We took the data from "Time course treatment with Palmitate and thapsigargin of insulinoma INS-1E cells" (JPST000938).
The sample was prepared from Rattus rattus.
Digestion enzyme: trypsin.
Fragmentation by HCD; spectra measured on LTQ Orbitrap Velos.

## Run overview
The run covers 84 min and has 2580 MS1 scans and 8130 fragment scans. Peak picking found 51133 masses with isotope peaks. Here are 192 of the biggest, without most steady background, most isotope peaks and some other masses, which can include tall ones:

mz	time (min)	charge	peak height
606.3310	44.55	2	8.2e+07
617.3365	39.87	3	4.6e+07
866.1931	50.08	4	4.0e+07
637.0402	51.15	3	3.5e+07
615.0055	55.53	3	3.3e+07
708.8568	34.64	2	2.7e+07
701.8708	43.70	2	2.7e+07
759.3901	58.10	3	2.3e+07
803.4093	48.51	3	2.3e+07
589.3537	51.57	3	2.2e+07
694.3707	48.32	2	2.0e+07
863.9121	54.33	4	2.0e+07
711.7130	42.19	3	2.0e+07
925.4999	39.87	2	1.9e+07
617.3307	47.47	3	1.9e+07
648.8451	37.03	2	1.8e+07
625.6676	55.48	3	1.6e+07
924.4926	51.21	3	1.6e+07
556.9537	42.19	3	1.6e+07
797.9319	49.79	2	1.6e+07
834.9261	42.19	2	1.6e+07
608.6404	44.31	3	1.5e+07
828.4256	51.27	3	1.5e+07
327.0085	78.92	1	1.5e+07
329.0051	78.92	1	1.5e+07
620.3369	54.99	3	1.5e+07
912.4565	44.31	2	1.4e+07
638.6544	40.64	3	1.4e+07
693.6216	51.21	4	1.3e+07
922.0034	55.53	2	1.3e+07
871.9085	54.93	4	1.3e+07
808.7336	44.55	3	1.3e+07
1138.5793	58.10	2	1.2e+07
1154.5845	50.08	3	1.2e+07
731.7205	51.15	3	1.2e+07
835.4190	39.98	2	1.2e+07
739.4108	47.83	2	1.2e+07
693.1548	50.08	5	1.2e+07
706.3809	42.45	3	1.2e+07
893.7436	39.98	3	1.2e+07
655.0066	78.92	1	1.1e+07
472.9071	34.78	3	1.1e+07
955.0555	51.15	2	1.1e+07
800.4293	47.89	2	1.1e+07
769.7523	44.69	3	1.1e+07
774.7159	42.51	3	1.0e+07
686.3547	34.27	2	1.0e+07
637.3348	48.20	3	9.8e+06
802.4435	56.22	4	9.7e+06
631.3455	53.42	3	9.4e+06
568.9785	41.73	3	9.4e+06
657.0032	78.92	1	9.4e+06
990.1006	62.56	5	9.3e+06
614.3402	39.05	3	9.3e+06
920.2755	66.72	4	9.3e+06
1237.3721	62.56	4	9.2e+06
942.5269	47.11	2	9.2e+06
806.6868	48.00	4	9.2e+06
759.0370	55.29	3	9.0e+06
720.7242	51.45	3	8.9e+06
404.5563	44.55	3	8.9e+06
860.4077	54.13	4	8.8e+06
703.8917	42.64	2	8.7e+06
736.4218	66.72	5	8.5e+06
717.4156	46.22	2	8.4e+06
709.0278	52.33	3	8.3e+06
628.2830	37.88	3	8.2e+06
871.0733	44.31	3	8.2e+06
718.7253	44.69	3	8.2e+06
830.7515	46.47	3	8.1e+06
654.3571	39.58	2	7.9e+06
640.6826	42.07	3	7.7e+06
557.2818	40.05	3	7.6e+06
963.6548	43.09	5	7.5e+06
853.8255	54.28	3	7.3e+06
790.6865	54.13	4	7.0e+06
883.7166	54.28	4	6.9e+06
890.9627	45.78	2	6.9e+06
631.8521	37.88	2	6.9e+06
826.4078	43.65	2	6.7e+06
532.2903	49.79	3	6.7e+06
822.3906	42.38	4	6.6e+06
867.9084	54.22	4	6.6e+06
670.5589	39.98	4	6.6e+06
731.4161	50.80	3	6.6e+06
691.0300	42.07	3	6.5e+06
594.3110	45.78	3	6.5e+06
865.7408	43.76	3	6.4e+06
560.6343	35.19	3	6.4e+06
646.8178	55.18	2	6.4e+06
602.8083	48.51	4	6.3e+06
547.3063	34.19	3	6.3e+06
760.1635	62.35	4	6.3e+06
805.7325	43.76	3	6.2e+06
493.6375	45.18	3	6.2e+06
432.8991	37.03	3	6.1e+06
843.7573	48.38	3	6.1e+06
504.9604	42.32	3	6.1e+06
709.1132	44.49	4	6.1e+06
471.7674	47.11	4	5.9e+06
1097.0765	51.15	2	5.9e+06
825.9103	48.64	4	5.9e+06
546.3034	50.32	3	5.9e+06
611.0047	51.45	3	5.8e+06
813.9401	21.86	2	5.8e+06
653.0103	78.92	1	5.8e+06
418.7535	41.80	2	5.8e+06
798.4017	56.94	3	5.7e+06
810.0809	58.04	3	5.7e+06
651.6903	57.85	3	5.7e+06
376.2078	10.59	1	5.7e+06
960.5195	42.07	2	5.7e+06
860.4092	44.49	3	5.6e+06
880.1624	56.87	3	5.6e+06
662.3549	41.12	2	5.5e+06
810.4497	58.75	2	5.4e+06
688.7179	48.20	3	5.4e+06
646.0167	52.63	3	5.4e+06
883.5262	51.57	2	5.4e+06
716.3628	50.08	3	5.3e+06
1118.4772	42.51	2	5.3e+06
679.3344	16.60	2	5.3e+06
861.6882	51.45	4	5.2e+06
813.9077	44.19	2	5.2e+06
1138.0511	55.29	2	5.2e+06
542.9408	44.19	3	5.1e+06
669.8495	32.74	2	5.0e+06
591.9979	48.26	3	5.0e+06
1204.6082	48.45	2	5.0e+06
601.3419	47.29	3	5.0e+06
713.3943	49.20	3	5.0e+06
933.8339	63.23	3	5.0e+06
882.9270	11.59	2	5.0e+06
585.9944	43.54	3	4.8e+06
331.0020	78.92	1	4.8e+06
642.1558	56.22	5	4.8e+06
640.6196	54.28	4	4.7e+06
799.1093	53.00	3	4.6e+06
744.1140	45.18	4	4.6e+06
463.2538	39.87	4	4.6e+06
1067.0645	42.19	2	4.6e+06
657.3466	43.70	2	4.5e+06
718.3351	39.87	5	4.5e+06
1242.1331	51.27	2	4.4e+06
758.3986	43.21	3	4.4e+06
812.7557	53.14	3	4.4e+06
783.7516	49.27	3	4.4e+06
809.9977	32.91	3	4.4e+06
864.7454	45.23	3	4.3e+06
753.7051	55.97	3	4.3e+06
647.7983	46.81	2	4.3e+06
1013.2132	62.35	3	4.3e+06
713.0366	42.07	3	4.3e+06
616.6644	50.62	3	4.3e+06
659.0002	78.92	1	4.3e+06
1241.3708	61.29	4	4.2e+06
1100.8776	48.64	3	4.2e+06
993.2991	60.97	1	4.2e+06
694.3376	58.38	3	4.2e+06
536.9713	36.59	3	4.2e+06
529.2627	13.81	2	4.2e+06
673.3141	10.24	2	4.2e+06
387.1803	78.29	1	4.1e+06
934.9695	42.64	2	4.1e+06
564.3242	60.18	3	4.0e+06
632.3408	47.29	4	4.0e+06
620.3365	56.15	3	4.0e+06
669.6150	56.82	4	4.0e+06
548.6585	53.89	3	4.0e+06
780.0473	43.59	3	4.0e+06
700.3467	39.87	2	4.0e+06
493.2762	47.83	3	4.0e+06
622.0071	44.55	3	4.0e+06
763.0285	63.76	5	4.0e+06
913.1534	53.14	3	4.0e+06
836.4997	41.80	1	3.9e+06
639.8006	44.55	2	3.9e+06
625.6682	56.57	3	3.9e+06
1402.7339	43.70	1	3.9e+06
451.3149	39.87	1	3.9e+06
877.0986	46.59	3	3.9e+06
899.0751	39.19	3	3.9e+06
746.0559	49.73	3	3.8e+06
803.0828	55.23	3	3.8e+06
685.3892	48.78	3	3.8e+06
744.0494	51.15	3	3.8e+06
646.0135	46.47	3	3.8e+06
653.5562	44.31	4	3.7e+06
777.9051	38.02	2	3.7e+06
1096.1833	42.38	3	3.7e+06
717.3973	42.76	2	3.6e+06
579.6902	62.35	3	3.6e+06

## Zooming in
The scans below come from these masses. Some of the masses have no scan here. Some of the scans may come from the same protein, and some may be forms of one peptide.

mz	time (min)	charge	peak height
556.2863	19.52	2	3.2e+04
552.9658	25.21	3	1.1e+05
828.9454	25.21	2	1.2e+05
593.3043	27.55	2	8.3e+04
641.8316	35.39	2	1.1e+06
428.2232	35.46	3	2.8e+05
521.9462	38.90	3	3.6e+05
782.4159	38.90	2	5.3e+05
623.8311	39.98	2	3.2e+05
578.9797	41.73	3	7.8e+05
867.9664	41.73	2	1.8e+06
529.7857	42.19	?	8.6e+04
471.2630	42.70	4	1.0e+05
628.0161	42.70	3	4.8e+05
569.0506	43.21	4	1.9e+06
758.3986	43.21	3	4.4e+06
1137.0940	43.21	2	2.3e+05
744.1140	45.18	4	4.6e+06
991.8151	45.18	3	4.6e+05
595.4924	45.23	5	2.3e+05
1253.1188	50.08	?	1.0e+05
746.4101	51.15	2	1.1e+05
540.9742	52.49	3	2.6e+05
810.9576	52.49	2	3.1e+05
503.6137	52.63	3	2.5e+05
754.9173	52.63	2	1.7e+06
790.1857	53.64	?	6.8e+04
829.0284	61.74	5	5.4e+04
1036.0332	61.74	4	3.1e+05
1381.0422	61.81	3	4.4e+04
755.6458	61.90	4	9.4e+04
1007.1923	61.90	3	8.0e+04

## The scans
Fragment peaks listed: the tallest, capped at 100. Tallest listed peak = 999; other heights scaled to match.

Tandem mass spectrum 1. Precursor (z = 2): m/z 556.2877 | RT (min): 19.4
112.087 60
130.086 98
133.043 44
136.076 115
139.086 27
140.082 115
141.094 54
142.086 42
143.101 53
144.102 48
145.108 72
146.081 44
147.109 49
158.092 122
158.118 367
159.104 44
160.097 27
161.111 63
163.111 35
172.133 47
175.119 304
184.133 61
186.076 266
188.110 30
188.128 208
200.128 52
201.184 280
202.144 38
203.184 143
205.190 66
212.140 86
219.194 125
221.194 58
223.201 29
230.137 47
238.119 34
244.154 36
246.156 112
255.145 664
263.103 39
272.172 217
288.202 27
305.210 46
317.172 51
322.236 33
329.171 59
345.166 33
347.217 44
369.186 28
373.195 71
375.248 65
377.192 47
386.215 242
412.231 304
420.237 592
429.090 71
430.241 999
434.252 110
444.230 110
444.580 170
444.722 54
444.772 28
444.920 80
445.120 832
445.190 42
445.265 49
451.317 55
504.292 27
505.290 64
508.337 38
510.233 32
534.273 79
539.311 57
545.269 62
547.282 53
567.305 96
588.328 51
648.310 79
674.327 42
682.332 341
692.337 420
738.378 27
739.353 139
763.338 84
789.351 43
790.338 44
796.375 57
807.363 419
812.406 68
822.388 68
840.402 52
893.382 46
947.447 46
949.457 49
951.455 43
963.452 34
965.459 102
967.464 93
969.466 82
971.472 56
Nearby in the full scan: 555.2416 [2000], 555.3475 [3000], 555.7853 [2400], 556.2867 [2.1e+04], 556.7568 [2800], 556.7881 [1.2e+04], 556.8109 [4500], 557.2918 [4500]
Fragment matches: 112.087 is imm(R-NH3) | 158.092 is y1-NH3 | 175.119 is y1 | 255.145 is y2-NH3 | 272.172 is y2 | 305.210 is tag ion | 369.186 is y3-H2O | 420.237 is b1 | 539.311 is a2 | 545.269 is y5 | 547.282 is prec-H2O++ | 567.305 is b2 | 674.327 is y6-H2O | 692.337 is y6 | 812.406 is a5 | 822.388 is b5-H2O | 840.402 is b5
Top candidate: [+304.2054]-DFASDPR
Match probability: 70%

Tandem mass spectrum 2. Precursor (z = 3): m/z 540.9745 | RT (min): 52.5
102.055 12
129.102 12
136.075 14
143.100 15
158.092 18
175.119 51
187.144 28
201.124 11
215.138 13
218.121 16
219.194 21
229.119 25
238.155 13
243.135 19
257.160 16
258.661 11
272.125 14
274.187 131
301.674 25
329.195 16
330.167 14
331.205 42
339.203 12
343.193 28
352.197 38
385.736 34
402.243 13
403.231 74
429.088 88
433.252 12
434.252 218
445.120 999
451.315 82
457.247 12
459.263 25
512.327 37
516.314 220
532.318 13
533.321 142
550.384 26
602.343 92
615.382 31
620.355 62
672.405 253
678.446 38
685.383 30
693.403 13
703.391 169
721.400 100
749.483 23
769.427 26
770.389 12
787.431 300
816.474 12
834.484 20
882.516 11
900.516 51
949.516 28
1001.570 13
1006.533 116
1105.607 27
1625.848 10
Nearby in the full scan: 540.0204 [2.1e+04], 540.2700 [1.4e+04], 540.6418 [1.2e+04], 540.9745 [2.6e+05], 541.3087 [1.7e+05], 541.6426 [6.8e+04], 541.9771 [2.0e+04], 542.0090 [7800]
Fragment matches: 102.055 is imm(E) | 158.092 is y1-NH3 | 175.119 is y1 | 187.144 is internal TL-CO | 201.124 is internal LD-CO | 215.138 is internal TL | 229.119 is internal LD | 243.135 is internal LE | 257.160 is y2-NH3 | 258.661 is y4++ | 272.125 is internal DGV | 274.187 is y2 | 330.167 is internal TLD | 403.231 is y3 | 434.252 is b1 | 516.314 is y4 | 533.321 is b2 | 602.343 is b3-H2O | 615.382 is y5 | 620.355 is b3 | 672.405 is y6 | 693.403 is a4 | 703.391 is b4-H2O | 721.400 is b4 | 769.427 is y7-H2O | 787.431 is y7 | 816.474 is b5-H2O | 834.484 is b5 | 900.516 is y8 | 949.516 is b6 | 1001.570 is y9 | 1006.533 is b7 | 1105.607 is b8
Top candidate: [+304.2054]-EVSTLDGVLEVR
Match probability: 99%

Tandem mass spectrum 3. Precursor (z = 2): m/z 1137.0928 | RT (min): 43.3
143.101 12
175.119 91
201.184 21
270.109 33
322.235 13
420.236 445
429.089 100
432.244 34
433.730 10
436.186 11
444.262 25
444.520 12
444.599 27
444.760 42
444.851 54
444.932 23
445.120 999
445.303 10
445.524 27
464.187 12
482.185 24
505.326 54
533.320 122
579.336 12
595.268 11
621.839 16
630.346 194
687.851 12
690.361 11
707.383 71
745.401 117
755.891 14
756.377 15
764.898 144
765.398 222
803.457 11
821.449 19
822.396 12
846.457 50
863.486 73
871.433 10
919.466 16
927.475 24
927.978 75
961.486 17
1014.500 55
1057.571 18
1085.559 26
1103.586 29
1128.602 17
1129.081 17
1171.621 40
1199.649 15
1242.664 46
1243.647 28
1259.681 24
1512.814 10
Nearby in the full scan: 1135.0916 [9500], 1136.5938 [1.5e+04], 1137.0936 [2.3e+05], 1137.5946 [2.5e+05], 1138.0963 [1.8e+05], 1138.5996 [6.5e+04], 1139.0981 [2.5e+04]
Fragment matches: 175.119 is y1 | 270.109 is internal PDG | 420.236 is b1 | 482.185 is internal PDGPD | 505.326 is a2 | 533.320 is b2 | 579.336 is y4 | 621.839 is y10-NH3++ | 630.346 is y10++ | 687.851 is y11++ | 690.361 is y5-NH3 | 707.383 is y5 | 745.401 is b4 | 755.891 is y13-H2O++ | 756.377 is y13-NH3++ | 764.898 is y13++ | 765.398 is y13++ isotope | 822.396 is y14++ | 846.457 is y6-NH3 | 863.486 is y6 | 927.475 is y16++ | 961.486 is y7-NH3 | 1014.500 is b7 | 1085.559 is b8 | 1128.602 is prec-NH3++ | 1171.621 is y9-NH3 | 1242.664 is y10-NH3 | 1243.647 is y10-NH3 isotope | 1259.681 is y10
Top candidate: [+304.2054]-DLPDGPDAPIDRQQYLR
Match probability: 99%

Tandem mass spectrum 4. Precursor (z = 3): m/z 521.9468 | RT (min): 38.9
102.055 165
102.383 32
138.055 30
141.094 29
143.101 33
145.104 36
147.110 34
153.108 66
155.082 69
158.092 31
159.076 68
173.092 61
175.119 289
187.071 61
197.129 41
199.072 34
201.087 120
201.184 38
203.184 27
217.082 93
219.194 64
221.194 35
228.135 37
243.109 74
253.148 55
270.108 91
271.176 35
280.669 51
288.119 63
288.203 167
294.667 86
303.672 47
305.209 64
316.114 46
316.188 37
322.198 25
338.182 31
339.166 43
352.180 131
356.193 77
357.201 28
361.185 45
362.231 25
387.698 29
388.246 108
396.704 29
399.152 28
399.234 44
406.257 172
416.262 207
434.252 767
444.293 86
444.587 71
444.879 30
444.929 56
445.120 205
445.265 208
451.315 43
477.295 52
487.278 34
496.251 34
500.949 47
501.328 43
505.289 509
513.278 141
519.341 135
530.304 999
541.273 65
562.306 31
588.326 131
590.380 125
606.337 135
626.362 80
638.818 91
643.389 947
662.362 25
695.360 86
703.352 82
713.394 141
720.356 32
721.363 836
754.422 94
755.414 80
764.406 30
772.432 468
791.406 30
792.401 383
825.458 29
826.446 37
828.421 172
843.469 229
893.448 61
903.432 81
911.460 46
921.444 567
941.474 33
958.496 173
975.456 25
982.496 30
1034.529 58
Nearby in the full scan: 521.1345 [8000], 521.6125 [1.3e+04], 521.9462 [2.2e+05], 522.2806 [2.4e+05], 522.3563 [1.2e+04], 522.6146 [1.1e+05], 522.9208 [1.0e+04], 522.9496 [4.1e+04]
Fragment matches: 102.055 is imm(E) | 155.082 is internal AT-H2O | 158.092 is y1-NH3 | 159.076 is internal DA-CO | 173.092 is internal AT | 175.119 is y1 | 187.071 is internal DA | 199.072 is internal TD-H2O | 201.087 is internal AE | 217.082 is internal TD | 228.135 is internal LN | 243.109 is internal NQ | 270.108 is internal ATD-H2O | 271.176 is y2-NH3 | 288.119 is internal ATD | 288.203 is y2 | 305.209 is tag ion | 316.114 is internal DAE | 322.198 is y5++ | 356.193 is internal LNQ | 357.201 is internal LNQ isotope | 399.234 is y3-NH3 | 406.257 is a1 | 416.262 is y3 | 434.252 is b1 | 477.295 is a2 | 487.278 is b2-H2O | 505.289 is b2 | 513.278 is y4-NH3 | 530.304 is y4 | 588.326 is b3-H2O | 606.337 is b3 | 626.362 is y5-NH3 | 643.389 is y5 | 703.352 is b4-H2O | 721.363 is b4 | 754.422 is y6-H2O | 755.414 is y6-H2O isotope | 764.406 is a5 | 772.432 is y6 | 792.401 is b5 | 825.458 is y7-H2O | 826.446 is y7-NH3 | 843.469 is y7 | 893.448 is a6 | 903.432 is b6-H2O | 921.444 is b6 | 941.474 is y8-NH3 | 958.496 is y8 | 1034.529 is b7
Top candidate: [+304.2054]-EATDAELNQLR
Match probability: 99%

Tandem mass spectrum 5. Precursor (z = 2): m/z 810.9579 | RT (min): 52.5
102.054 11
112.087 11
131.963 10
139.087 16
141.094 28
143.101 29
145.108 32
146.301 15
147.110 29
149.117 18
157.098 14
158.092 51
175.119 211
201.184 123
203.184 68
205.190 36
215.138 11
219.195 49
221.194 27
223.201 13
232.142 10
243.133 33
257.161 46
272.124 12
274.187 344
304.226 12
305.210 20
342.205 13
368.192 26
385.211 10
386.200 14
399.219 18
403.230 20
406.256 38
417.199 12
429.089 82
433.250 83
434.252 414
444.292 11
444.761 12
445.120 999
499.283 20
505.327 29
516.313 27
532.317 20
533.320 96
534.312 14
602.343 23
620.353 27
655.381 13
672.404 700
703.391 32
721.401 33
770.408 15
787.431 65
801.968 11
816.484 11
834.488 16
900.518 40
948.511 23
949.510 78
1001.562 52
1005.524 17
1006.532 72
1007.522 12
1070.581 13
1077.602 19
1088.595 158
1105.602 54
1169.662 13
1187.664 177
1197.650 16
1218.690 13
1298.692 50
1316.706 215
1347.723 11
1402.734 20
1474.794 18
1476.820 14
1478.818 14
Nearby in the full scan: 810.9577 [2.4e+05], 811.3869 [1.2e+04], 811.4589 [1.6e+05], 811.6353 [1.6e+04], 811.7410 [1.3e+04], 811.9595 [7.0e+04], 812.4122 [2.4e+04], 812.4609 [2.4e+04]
Same neutral mass as scan 2, in a different charge state and at about the same time. The peaks in common include scan 2's y1, y2, y3, y4, y6, y7, y8 and y9.
Fragment matches: 102.054 is imm(E) | 112.087 is imm(R-NH3) | 157.098 is internal GV | 158.092 is y1-NH3 | 175.119 is y1 | 215.138 is internal TL | 243.133 is internal LE | 257.161 is y2-NH3 | 272.124 is internal DGV | 274.187 is y2 | 305.210 is tag ion | 342.205 is internal VLE | 385.211 is internal LDGV | 386.200 is y3-NH3 | 399.219 is internal GVLE | 403.230 is y3 | 406.256 is a1 | 417.199 is internal STLD | 434.252 is b1 | 499.283 is y4-NH3 | 505.327 is a2 | 516.313 is y4 | 533.320 is b2 | 602.343 is b3-H2O | 620.353 is b3 | 655.381 is y6-NH3 | 672.404 is y6 | 703.391 is b4-H2O | 721.401 is b4 | 770.408 is y7-NH3 | 787.431 is y7 | 816.484 is b5-H2O | 834.488 is b5 | 900.518 is y8 | 949.510 is b6 | 1001.562 is y9 | 1006.532 is b7 | 1007.522 is b7 isotope | 1070.581 is y10-H2O | 1077.602 is a8 | 1088.595 is y10 | 1105.602 is b8 | 1169.662 is y11-H2O | 1187.664 is y11 | 1218.690 is b9 | 1347.723 is b10
Top candidate: [+304.2054]-EVSTLDGVLEVR
Match probability: 99%

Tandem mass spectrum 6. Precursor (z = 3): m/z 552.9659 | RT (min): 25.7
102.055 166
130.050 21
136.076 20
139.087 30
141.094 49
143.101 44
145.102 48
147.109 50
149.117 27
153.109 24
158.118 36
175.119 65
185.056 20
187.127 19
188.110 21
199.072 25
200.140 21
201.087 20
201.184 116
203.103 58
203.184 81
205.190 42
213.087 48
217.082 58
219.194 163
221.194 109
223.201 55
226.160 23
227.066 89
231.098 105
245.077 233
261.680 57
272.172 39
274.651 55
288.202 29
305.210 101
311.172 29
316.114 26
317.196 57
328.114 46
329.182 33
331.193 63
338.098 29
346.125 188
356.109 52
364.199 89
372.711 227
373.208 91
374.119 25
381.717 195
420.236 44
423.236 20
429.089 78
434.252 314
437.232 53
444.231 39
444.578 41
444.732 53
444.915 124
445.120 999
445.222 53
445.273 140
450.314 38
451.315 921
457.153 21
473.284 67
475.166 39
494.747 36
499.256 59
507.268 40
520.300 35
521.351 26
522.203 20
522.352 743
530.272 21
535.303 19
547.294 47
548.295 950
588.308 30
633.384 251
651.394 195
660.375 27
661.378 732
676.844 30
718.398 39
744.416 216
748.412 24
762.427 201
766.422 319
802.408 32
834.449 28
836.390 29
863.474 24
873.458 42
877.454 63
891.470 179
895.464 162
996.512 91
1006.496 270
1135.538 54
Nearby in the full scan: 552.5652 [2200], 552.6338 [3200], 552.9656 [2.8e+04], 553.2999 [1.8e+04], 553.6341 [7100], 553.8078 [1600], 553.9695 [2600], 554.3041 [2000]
Fragment matches: 102.055 is imm(E) | 201.087 is internal EA | 203.103 is internal TE-CO | 213.087 is internal TE-H2O | 217.082 is internal ED-CO | 226.160 is y1++ | 227.066 is internal ED-H2O | 231.098 is internal TE | 245.077 is internal ED | 261.680 is y2++ | 305.210 is tag ion | 311.172 is internal NIT-H2O | 316.114 is internal DEA | 317.196 is y3-H2O++ | 328.114 is internal TED-H2O | 329.182 is internal NIT | 346.125 is internal TED | 356.109 is internal EDE-H2O | 374.119 is internal EDE | 434.252 is b1 | 451.315 is y1 | 475.166 is internal TEDE | 520.300 is a2 | 522.352 is y2 | 547.294 is prec-NH3+++ | 548.295 is b2 | 633.384 is a3 | 651.394 is y3 | 661.378 is b3 | 744.416 is b4-H2O | 748.412 is y4-H2O | 762.427 is b4 | 766.422 is y4 | 863.474 is a5 | 873.458 is b5-H2O | 877.454 is y5-H2O | 891.470 is b5 | 895.464 is y5 | 996.512 is y6 | 1006.496 is b6 | 1135.538 is b7
Top candidate: [+304.2054]-ENITEDEAK[+304.2054]
Match probability: 99%

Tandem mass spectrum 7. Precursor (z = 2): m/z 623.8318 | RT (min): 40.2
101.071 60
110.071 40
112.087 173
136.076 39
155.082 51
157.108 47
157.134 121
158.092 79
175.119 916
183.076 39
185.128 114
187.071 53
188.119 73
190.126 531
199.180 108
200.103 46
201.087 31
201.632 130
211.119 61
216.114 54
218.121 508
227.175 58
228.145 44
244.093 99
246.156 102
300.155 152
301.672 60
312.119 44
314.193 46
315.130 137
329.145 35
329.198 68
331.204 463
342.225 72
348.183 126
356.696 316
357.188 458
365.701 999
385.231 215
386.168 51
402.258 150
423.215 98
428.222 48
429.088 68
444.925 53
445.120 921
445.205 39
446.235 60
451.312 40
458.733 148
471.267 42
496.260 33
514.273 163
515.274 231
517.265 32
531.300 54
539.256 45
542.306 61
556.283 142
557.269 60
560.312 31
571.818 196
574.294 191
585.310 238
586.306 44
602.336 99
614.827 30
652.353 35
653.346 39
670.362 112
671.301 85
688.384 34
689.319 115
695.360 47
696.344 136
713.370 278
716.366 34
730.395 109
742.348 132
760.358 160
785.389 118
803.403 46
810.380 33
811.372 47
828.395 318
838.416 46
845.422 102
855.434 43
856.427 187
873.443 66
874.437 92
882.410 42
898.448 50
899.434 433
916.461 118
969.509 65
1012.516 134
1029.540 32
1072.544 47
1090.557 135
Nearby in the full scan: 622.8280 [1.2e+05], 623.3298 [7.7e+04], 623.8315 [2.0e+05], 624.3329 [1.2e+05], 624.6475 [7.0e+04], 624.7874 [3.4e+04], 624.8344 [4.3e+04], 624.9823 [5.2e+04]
Fragment matches: none made
Top candidate: no reliable match

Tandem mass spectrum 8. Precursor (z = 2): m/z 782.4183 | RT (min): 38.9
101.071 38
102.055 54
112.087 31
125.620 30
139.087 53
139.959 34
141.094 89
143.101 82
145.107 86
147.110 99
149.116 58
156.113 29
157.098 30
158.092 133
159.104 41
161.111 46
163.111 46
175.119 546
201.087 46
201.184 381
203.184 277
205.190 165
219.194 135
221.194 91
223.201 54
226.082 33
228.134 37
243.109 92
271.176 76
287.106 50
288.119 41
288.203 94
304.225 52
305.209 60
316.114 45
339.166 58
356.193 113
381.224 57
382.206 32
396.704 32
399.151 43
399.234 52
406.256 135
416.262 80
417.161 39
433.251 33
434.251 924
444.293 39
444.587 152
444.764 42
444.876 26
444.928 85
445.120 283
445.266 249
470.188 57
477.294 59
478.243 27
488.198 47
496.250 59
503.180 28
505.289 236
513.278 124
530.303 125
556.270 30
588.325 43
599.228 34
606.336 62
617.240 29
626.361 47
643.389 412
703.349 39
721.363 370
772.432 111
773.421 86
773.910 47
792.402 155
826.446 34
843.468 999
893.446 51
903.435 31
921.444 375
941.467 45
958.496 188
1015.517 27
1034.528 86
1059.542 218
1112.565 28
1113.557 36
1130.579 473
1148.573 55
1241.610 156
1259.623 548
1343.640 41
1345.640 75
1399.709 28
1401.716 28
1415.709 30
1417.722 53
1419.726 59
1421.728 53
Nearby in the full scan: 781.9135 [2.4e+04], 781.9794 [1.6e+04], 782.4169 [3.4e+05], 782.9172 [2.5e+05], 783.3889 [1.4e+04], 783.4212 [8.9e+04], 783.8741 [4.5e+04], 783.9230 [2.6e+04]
Same neutral mass as scan 4, in a different charge state and at about the same time. Recurring here: scan 4's y1, y2, y3, y4, y5, y6, y7 and y8.
Fragment matches: 101.071 is imm(Q) | 102.055 is imm(E) | 112.087 is imm(R-NH3) | 158.092 is y1-NH3 | 175.119 is y1 | 201.087 is internal AE | 228.134 is internal LN | 243.109 is internal NQ | 271.176 is y2-NH3 | 288.119 is internal ATD | 288.203 is y2 | 305.209 is tag ion | 316.114 is internal DAE | 356.193 is internal LNQ | 399.234 is y3-NH3 | 406.256 is a1 | 416.262 is y3 | 417.161 is internal TDAE | 434.251 is b1 | 477.294 is a2 | 505.289 is b2 | 513.278 is y4-NH3 | 530.303 is y4 | 588.325 is b3-H2O | 606.336 is b3 | 626.361 is y5-NH3 | 643.389 is y5 | 703.349 is b4-H2O | 721.363 is b4 | 772.432 is y6 | 773.910 is prec-NH3++ | 792.402 is b5 | 826.446 is y7-NH3 | 843.468 is y7 | 893.446 is a6 | 903.435 is b6-H2O | 921.444 is b6 | 941.467 is y8-NH3 | 958.496 is y8 | 1034.528 is b7 | 1059.542 is y9 | 1112.565 is y10-H2O | 1113.557 is y10-NH3 | 1130.579 is y10 | 1148.573 is b8
Top candidate: [+304.2054]-EATDAELNQLR
Match probability: 99%

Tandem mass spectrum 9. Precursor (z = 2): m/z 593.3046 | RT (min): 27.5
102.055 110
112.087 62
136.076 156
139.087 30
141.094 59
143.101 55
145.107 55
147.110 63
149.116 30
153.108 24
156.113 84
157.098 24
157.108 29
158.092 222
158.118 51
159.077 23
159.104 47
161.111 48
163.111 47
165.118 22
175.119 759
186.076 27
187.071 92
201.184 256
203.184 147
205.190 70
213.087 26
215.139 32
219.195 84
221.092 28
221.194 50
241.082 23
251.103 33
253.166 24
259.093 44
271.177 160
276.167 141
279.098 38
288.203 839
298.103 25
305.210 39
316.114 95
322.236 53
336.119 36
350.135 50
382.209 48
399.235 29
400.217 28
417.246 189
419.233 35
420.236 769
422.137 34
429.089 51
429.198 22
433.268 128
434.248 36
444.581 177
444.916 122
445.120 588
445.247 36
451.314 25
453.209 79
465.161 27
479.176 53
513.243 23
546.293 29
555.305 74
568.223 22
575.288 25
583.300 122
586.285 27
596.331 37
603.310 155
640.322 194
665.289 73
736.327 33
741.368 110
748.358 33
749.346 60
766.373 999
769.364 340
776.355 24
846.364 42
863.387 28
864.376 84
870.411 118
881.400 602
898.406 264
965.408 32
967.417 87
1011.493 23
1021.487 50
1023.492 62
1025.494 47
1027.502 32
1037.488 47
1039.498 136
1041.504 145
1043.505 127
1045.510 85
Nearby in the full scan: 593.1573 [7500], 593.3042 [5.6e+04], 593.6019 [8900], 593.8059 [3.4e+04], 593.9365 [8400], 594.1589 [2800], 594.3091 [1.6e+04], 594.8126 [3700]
Fragment matches: 102.055 is imm(E) | 112.087 is imm(R-NH3) | 136.076 is imm(Y) | 157.108 is y1-H2O | 158.092 is y1-NH3 | 159.077 is internal GE-CO | 175.119 is y1 | 187.071 is internal GE | 221.092 is internal YG | 241.082 is internal EE-H2O | 259.093 is internal EE | 271.177 is y2-NH3 | 288.203 is y2 | 298.103 is internal GEE-H2O | 305.210 is tag ion | 316.114 is internal GEE | 350.135 is internal YGE | 399.235 is y3-H2O | 400.217 is y3-NH3 | 417.246 is y3 | 420.236 is b1 | 429.198 is internal GEEL | 479.176 is internal YGEE | 546.293 is y4 | 555.305 is a2 | 583.300 is b2 | 586.285 is y5-NH3 | 603.310 is y5 | 640.322 is b3 | 741.368 is a4 | 748.358 is y6-H2O | 749.346 is y6-NH3 | 766.373 is y6 | 769.364 is b4 | 870.411 is a5 | 898.406 is b5 | 1011.493 is b6
Top candidate: [+304.2054]-DYGEELR
Match probability: 99%

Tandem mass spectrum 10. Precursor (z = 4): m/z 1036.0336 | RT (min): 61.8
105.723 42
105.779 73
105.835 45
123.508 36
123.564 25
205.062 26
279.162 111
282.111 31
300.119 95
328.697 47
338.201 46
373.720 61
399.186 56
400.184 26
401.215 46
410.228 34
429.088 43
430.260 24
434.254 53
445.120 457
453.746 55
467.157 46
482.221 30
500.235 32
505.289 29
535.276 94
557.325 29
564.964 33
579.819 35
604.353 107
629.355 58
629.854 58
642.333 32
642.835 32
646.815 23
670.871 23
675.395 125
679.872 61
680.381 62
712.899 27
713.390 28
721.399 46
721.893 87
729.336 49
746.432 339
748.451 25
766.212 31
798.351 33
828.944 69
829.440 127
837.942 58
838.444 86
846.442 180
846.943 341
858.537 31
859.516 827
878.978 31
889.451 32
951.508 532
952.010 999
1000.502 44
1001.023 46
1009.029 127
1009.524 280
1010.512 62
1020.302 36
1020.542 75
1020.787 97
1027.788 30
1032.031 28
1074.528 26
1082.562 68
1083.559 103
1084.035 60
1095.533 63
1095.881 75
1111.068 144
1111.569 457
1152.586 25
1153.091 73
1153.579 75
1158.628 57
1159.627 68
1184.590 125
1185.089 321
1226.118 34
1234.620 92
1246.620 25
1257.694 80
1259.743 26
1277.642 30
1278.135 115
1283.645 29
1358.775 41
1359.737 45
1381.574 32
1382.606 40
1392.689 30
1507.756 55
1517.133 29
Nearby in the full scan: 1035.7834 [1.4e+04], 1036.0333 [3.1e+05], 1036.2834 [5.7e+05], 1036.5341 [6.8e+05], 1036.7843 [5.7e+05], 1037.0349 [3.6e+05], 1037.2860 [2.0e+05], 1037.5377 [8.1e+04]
Fragment matches: 279.162 is y4++ | 282.111 is internal PSD-H2O | 300.119 is internal PSD | 328.697 is y5++ | 399.186 is internal PSDV | 400.184 is internal PSDV isotope | 401.215 is y3 | 410.228 is y6++ | 434.254 is b1 | 453.746 is y7++ | 467.157 is internal M[+15.9949]GFD | 500.235 is internal PSDVT | 505.289 is b2 | 535.276 is y8++ | 557.325 is y4 | 604.353 is b3 | 642.333 is y10++ | 642.835 is y10++ isotope | 675.395 is b4 | 746.432 is b5 | 837.942 is y14-NH3++ | 838.444 is y14-NH3++ isotope | 846.442 is y14++ | 846.943 is y14++ isotope | 859.516 is b6 | 889.451 is y7-NH3 | 951.508 is y16++ | 952.010 is y16++ isotope | 1000.502 is y17-NH3++ | 1009.029 is y17++ | 1009.524 is y17++ isotope | 1082.562 is y18++ | 1111.068 is y19++ | 1152.586 is y20-CH4SO++ | 1158.628 is b9 | 1159.627 is b9 isotope | 1184.590 is y20++ | 1185.089 is y20++ isotope | 1257.694 is b10 | 1277.642 is y22++ | 1283.645 is y10 | 1358.775 is b11
Top candidate: [+304.2054]-EAVAALPSDVTTQSVM[+15.9949]GFDPLPPVDTIYSYVRPER
Match probability: 99%

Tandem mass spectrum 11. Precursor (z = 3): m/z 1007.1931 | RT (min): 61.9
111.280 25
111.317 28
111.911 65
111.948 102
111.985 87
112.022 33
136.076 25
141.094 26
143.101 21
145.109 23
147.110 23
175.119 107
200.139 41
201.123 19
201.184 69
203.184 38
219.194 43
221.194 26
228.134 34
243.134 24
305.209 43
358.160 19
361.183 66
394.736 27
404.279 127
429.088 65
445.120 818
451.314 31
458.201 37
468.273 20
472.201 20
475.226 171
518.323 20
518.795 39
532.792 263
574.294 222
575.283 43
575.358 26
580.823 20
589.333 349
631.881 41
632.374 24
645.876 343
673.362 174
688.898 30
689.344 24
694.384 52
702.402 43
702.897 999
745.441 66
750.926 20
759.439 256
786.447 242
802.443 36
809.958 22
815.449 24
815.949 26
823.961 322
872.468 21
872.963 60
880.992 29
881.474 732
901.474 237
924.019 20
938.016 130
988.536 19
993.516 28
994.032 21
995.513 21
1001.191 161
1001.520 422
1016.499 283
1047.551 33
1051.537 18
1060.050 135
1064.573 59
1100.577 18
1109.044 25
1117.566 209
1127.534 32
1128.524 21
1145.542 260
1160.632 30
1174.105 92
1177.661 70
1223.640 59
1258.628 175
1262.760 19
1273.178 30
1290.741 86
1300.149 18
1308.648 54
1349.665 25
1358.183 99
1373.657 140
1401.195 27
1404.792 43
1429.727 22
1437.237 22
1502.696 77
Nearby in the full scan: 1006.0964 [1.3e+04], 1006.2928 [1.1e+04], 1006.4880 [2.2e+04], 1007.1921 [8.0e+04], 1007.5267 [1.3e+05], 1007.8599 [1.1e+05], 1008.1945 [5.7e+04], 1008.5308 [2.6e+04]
Fragment matches: 175.119 is y1 | 200.139 is internal IN-CO | 228.134 is internal IN | 243.134 is internal EL | 305.209 is tag ion | 358.160 is internal IED | 361.183 is y3 | 394.736 is b4++ | 404.279 is b1 | 458.201 is y4-NH3 | 468.273 is b5++ | 472.201 is internal NIED | 475.226 is y4 | 518.323 is b2 | 532.792 is b6++ | 574.294 is y5 | 580.823 is b7-NH3++ | 589.333 is b7++ | 645.876 is b8++ | 673.362 is y6 | 694.384 is b9-NH3++ | 702.897 is b9++ | 750.926 is b10-NH3++ | 759.439 is b10++ | 786.447 is y7 | 815.449 is b11-NH3++ | 815.949 is b11-NH3++ isotope | 823.961 is b11++ | 872.468 is b12-H2O++ | 872.963 is b12-NH3++ | 881.474 is b12++ | 901.474 is y8 | 938.016 is b13++ | 994.032 is b14-NH3++ | 1001.191 is prec-H2O+++ | 1001.520 is prec-NH3+++ | 1016.499 is y9 | 1047.551 is b6-NH3 | 1051.537 is b15-NH3++ | 1060.050 is b15++ | 1064.573 is b6 | 1109.044 is b16-NH3++ | 1117.566 is b16++ | 1127.534 is y10-H2O | 1128.524 is y10-NH3 | 1145.542 is y10 | 1160.632 is b7-NH3 | 1174.105 is b17++ | 1177.661 is b7 | 1223.640 is b18++ | 1258.628 is y11 | 1262.760 is a8 | 1273.178 is b19++ | 1290.741 is b8 | 1308.648 is y22++ | 1373.657 is y12 | 1404.792 is b9 | 1502.696 is y13
Top candidate: [+304.2054]-VNNRFELINIEDLEDDLVVNGER
Match probability: 99%

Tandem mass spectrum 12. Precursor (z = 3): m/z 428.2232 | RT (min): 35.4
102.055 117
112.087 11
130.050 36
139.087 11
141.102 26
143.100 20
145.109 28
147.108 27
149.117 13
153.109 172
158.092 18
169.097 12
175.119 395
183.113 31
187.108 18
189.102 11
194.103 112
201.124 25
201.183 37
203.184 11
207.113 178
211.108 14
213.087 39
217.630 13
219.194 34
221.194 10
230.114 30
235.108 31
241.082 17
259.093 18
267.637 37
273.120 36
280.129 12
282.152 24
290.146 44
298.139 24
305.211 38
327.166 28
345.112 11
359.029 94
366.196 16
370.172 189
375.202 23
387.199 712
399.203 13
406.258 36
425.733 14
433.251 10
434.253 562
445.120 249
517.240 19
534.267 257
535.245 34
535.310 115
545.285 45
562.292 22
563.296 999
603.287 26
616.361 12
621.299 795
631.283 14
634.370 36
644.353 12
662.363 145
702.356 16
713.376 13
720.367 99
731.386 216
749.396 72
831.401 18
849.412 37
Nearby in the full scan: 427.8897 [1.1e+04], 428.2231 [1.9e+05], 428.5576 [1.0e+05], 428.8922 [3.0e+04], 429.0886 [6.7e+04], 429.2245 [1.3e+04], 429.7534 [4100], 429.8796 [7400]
Fragment matches: 102.055 is imm(E) | 112.087 is imm(R-NH3) | 158.092 is y1-NH3 | 169.097 is internal VS-H2O | 175.119 is y1 | 187.108 is internal VS | 194.103 is y3++ | 207.113 is internal SF-CO | 213.087 is internal PD | 235.108 is internal SF | 267.637 is y4++ | 273.120 is y2-NH3 | 290.146 is y2 | 305.211 is tag ion | 370.172 is y3-NH3 | 387.199 is y3 | 406.258 is a1 | 434.253 is b1 | 517.240 is y4-NH3 | 534.267 is y4 | 545.285 is b2-H2O | 563.296 is b2 | 603.287 is y5-H2O | 621.299 is y5 | 634.370 is a3 | 644.353 is b3-H2O | 662.363 is b3 | 702.356 is y6-H2O | 720.367 is y6 | 731.386 is b4-H2O | 749.396 is b4 | 831.401 is y7-H2O | 849.412 is y7
Top candidate: [+304.2054]-EEVSFPDR
Match probability: 99%

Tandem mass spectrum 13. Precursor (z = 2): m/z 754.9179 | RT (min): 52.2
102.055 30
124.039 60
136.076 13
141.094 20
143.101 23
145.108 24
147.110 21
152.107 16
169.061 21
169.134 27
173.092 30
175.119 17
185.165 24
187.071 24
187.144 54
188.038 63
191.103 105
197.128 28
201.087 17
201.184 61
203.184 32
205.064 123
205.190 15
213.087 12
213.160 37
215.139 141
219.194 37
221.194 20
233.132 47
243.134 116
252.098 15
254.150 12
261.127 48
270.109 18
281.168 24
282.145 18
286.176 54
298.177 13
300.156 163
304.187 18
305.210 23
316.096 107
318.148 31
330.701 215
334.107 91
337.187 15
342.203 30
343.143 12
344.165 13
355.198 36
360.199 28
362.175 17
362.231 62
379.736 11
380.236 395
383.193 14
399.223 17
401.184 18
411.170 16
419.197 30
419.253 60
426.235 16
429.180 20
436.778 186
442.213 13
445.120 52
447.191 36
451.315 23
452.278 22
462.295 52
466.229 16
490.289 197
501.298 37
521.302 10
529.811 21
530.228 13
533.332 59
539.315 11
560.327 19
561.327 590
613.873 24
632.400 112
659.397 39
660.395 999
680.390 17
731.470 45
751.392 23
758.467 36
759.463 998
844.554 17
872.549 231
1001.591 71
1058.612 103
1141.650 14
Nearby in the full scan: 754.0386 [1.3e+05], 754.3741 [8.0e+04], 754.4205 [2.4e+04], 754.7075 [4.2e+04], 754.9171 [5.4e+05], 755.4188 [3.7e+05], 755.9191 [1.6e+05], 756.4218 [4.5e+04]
Fragment matches: 102.055 is imm(E) | 169.061 is internal EG-H2O | 173.092 is y2-H2O | 185.165 is internal VL-CO | 187.071 is internal EG | 187.144 is internal LT-CO | 191.103 is y2 | 197.128 is internal LT-H2O | 205.064 is internal GM[+15.9949] | 213.160 is internal VL | 215.139 is internal LT | 233.132 is internal M[+15.9949]L-CO | 243.134 is internal LE | 261.127 is internal M[+15.9949]L | 282.145 is internal LEG-H2O | 286.176 is y3-H2O | 300.156 is internal LEG | 304.187 is y3 | 305.210 is tag ion | 316.096 is internal EGM[+15.9949]-H2O | 318.148 is internal GM[+15.9949]L | 334.107 is internal EGM[+15.9949] | 342.203 is internal VLE | 344.165 is internal M[+15.9949]LT-H2O | 362.175 is internal M[+15.9949]LT | 362.231 is b1 | 399.223 is internal VLEG | 419.197 is internal GM[+15.9949]LT | 419.253 is b2 | 447.191 is internal LEGM[+15.9949] | 462.295 is a3 | 490.289 is b3 | 533.332 is a4 | 561.327 is b4 | 632.400 is a5 | 660.395 is b5 | 731.470 is a6 | 759.463 is b6 | 844.554 is a7 | 872.549 is b7 | 1001.591 is b8 | 1058.612 is b9 | 1141.650 is b10-CH4SO
Top candidate: [+304.2054]-GGAAVVLEGM[+15.9949]LTA
Match probability: 99%

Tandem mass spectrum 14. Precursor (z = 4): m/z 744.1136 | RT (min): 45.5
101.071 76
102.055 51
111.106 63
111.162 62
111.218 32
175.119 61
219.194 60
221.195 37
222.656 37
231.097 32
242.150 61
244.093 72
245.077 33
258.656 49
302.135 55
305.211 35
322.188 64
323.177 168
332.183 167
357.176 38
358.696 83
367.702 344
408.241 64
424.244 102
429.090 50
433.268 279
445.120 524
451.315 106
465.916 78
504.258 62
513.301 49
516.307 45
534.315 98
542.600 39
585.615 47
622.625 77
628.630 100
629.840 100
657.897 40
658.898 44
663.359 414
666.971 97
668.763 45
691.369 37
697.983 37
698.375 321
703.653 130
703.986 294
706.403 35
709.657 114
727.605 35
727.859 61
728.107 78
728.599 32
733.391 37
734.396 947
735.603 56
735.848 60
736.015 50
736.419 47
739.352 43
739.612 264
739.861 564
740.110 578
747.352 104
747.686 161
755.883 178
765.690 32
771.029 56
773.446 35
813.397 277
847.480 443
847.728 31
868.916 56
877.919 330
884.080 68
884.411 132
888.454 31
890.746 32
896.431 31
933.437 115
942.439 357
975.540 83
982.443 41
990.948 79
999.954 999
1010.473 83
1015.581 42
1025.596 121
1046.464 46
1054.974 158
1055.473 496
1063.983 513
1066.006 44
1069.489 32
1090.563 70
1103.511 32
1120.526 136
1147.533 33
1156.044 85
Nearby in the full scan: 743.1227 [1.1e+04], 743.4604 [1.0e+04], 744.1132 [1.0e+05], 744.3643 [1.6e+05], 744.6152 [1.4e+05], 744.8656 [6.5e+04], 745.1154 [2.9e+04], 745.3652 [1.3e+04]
Fragment matches: 101.071 is imm(Q) | 102.055 is imm(E) | 175.119 is y1 | 222.656 is y3++ | 231.097 is internal TE | 242.150 is internal LQ | 244.093 is internal QD | 245.077 is internal DE | 302.135 is internal TEA | 305.211 is tag ion | 357.176 is internal LQD | 408.241 is y6++ | 433.268 is b1 | 465.916 is y11+++ | 504.258 is y12+++ | 516.307 is b2-H2O | 534.315 is b2 | 542.600 is y13+++ | 585.615 is y14+++ | 628.630 is y15+++ | 629.840 is y10++ | 663.359 is b3 | 666.971 is y16+++ | 698.375 is y11++ | 706.403 is a4 | 709.657 is y17+++ | 734.396 is b4 | 739.612 is prec-H2O++++ | 739.861 is prec-NH3++++ | 740.110 is prec-NH3++++ isotope | 747.352 is y18+++ | 747.686 is y18+++ isotope | 755.883 is y12++ | 771.029 is y19+++ | 813.397 is y13++ | 847.480 is b5 | 847.728 is y21+++ | 868.916 is y14-H2O++ | 877.919 is y14++ | 933.437 is y15-H2O++ | 942.439 is y15++ | 975.540 is b6 | 990.948 is y16-H2O++ | 999.954 is y16++ | 1054.974 is y17-H2O++ | 1055.473 is y17-NH3++ | 1063.983 is y17++ | 1090.563 is b7 | 1120.526 is y18++ | 1147.533 is y19-NH3++ | 1156.044 is y19++
Top candidate: [+304.2054]-QTEALQDEEDDHSQVEELERLR
Match probability: 99%

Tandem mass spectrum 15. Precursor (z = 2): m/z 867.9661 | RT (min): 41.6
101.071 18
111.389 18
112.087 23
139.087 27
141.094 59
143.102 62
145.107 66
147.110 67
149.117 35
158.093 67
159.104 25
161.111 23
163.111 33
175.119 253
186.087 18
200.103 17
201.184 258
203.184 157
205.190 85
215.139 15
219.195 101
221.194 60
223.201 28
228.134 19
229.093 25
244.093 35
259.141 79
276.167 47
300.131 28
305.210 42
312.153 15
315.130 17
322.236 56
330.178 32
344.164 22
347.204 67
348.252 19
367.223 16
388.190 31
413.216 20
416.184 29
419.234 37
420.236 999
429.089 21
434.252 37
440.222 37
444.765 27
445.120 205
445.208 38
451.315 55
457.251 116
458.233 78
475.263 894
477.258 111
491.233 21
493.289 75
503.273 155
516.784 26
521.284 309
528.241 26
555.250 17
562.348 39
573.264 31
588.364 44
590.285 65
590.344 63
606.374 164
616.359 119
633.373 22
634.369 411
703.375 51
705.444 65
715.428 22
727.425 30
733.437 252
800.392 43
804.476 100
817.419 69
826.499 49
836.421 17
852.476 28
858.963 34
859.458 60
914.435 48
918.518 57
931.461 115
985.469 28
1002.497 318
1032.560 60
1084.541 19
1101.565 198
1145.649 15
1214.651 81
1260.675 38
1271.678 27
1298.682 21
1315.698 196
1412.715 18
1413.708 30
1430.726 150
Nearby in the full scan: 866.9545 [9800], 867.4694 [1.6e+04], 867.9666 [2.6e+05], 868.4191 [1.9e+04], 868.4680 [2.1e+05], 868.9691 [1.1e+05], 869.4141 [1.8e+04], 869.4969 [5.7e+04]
Fragment matches: 101.071 is imm(Q) | 112.087 is imm(R-NH3) | 158.093 is y1-NH3 | 175.119 is y1 | 186.087 is internal AN | 200.103 is internal QA | 215.139 is internal TL | 228.134 is internal NL | 229.093 is internal NN | 244.093 is internal DQ | 259.141 is y2-NH3 | 276.167 is y2 | 300.131 is internal ANN | 305.210 is tag ion | 315.130 is internal DQA | 330.178 is y3-NH3 | 347.204 is y3 | 413.216 is internal ANNL | 416.184 is internal DQAT | 420.236 is b1 | 457.251 is y4-H2O | 458.233 is y4-NH3 | 475.263 is y4 | 493.289 is a2 | 503.273 is b2-H2O | 521.284 is b2 | 573.264 is y5-NH3 | 590.285 is y5 | 606.374 is a3 | 616.359 is b3-H2O | 634.369 is b3 | 703.375 is y6 | 705.444 is a4 | 715.428 is b4-H2O | 733.437 is b4 | 800.392 is y7-NH3 | 804.476 is b5 | 817.419 is y7 | 858.963 is prec-H2O++ | 859.458 is prec-NH3++ | 914.435 is y8-NH3 | 918.518 is b6 | 931.461 is y8 | 985.469 is y9-NH3 | 1002.497 is y9 | 1032.560 is b7 | 1084.541 is y10-NH3 | 1101.565 is y10 | 1145.649 is b8 | 1214.651 is y11 | 1260.675 is b9 | 1298.682 is y12-NH3 | 1315.698 is y12
Top candidate: [+304.2054]-DTLVANNLDQATR
Match probability: 99%

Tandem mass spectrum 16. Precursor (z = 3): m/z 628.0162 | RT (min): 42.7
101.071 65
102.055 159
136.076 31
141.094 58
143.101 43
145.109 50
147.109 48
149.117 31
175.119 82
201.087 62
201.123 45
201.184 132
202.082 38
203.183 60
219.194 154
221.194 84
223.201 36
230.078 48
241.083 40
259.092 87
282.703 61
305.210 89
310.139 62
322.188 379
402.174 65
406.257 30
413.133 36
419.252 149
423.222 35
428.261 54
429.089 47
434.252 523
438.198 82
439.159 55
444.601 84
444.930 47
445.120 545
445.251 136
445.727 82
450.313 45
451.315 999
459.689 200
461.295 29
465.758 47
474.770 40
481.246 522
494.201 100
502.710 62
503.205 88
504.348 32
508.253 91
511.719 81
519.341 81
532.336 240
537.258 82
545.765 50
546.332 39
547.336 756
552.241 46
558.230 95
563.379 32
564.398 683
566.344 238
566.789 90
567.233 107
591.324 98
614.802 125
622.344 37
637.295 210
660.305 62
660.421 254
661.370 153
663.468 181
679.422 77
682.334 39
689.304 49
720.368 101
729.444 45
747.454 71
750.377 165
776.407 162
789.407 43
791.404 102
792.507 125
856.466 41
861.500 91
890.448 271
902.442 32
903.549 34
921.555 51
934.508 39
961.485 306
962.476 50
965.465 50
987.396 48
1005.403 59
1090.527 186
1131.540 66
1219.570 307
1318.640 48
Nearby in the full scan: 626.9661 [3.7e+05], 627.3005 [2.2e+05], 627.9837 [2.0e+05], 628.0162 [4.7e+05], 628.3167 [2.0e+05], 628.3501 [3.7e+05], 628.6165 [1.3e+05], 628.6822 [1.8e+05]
Fragment matches: 102.055 is imm(E) | 282.703 is y2++ | 305.210 is tag ion | 419.252 is b1 | 451.315 is y1 | 504.348 is a2 | 532.336 is b2 | 564.398 is y2 | 622.344 is prec-NH3+++ | 663.468 is y3 | 776.407 is b4 | 792.507 is y4 | 890.448 is b5 | 903.549 is y5-H2O | 921.555 is y5 | 961.485 is b6 | 962.476 is b6 isotope | 1090.527 is b7 | 1219.570 is b8 | 1318.640 is b9
Top candidate: [+304.2054]-NIEDNAEEVIK[+304.2054]
Match probability: 99%

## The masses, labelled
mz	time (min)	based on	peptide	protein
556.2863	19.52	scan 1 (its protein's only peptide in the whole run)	[+304.2054]-DFASDPR (uncertain)	Fbxo24, if the peptide is right (rests on one peptide)
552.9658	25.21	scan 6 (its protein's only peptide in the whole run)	[+304.2054]-ENITEDEAK[+304.2054]	Brox (rests on one peptide)
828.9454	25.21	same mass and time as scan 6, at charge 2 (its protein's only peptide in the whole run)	[+304.2054]-ENITEDEAK[+304.2054]	Brox (rests on one peptide)
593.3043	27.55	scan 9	[+304.2054]-DYGEELR	Chgb (or a close relative)
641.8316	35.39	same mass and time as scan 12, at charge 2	[+304.2054]-EEVSFPDR	Chgb
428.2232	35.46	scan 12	[+304.2054]-EEVSFPDR	Chgb
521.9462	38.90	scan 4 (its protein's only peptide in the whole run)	[+304.2054]-EATDAELNQLR	Golga3 (rests on one peptide)
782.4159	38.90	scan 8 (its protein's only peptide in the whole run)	[+304.2054]-EATDAELNQLR	Golga3 (rests on one peptide)
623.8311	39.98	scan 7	unknown	-
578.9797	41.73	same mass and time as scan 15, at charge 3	[+304.2054]-DTLVANNLDQATR	Smc4
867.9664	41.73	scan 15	[+304.2054]-DTLVANNLDQATR	Smc4
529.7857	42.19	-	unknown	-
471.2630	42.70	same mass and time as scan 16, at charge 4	[+304.2054]-NIEDNAEEVIK[+304.2054]	Smc4
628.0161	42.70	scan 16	[+304.2054]-NIEDNAEEVIK[+304.2054]	Smc4
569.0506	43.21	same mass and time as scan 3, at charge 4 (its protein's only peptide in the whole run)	[+304.2054]-DLPDGPDAPIDRQQYLR	Snap29 (rests on one peptide)
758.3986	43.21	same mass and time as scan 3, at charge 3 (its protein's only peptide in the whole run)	[+304.2054]-DLPDGPDAPIDRQQYLR	Snap29 (rests on one peptide)
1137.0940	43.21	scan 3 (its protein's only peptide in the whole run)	[+304.2054]-DLPDGPDAPIDRQQYLR	Snap29 (rests on one peptide)
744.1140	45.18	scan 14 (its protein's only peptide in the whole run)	[+304.2054]-QTEALQDEEDDHSQVEELERLR	Pdxdc1 (rests on one peptide)
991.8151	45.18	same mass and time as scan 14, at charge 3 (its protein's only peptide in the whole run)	[+304.2054]-QTEALQDEEDDHSQVEELERLR	Pdxdc1 (rests on one peptide)
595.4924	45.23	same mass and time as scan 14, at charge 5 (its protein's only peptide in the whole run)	[+304.2054]-QTEALQDEEDDHSQVEELERLR	Pdxdc1 (rests on one peptide)
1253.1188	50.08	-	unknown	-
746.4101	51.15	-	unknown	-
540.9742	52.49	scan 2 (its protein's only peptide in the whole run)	[+304.2054]-EVSTLDGVLEVR	Slc30a6 (rests on one peptide)
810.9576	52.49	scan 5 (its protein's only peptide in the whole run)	[+304.2054]-EVSTLDGVLEVR	Slc30a6 (rests on one peptide)
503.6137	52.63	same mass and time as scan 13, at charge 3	[+304.2054]-GGAAVVLEGM[+15.9949]LTA	Pbld
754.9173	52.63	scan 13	[+304.2054]-GGAAVVLEGM[+15.9949]LTA	Pbld
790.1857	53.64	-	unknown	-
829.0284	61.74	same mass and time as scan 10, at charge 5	[+304.2054]-EAVAALPSDVTTQSVM[+15.9949]GFDPLPPVDTIYSYVRPER	Tcf25
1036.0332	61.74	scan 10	[+304.2054]-EAVAALPSDVTTQSVM[+15.9949]GFDPLPPVDTIYSYVRPER	Tcf25
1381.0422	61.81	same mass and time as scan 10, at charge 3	[+304.2054]-EAVAALPSDVTTQSVM[+15.9949]GFDPLPPVDTIYSYVRPER	Tcf25
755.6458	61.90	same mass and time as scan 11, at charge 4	[+304.2054]-VNNRFELINIEDLEDDLVVNGER	Tcf25
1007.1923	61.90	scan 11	[+304.2054]-VNNRFELINIEDLEDDLVVNGER	Tcf25

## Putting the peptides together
- Scans 9 and 12: 2 peptides of Secretogranin-1 (Chgb, O35314, Rattus norvegicus). These scans cover residues 338-344 and 492-499 of its 675 residues. 1 of the peptides could also come from a close relative.
- Scans 10 and 11: 2 peptides of Ribosome quality control complex subunit TCF25 (Tcf25, A0A8I6ASZ5, Rattus norvegicus). These scans cover residues 58-80 and 556-590 of its 666 residues.
- Scans 15 and 16: 2 peptides of Structural maintenance of chromosomes protein (Smc4, A0A8I5ZMN6, Rattus norvegicus). These scans cover residues 712-724 and 962-972 of its 1286 residues.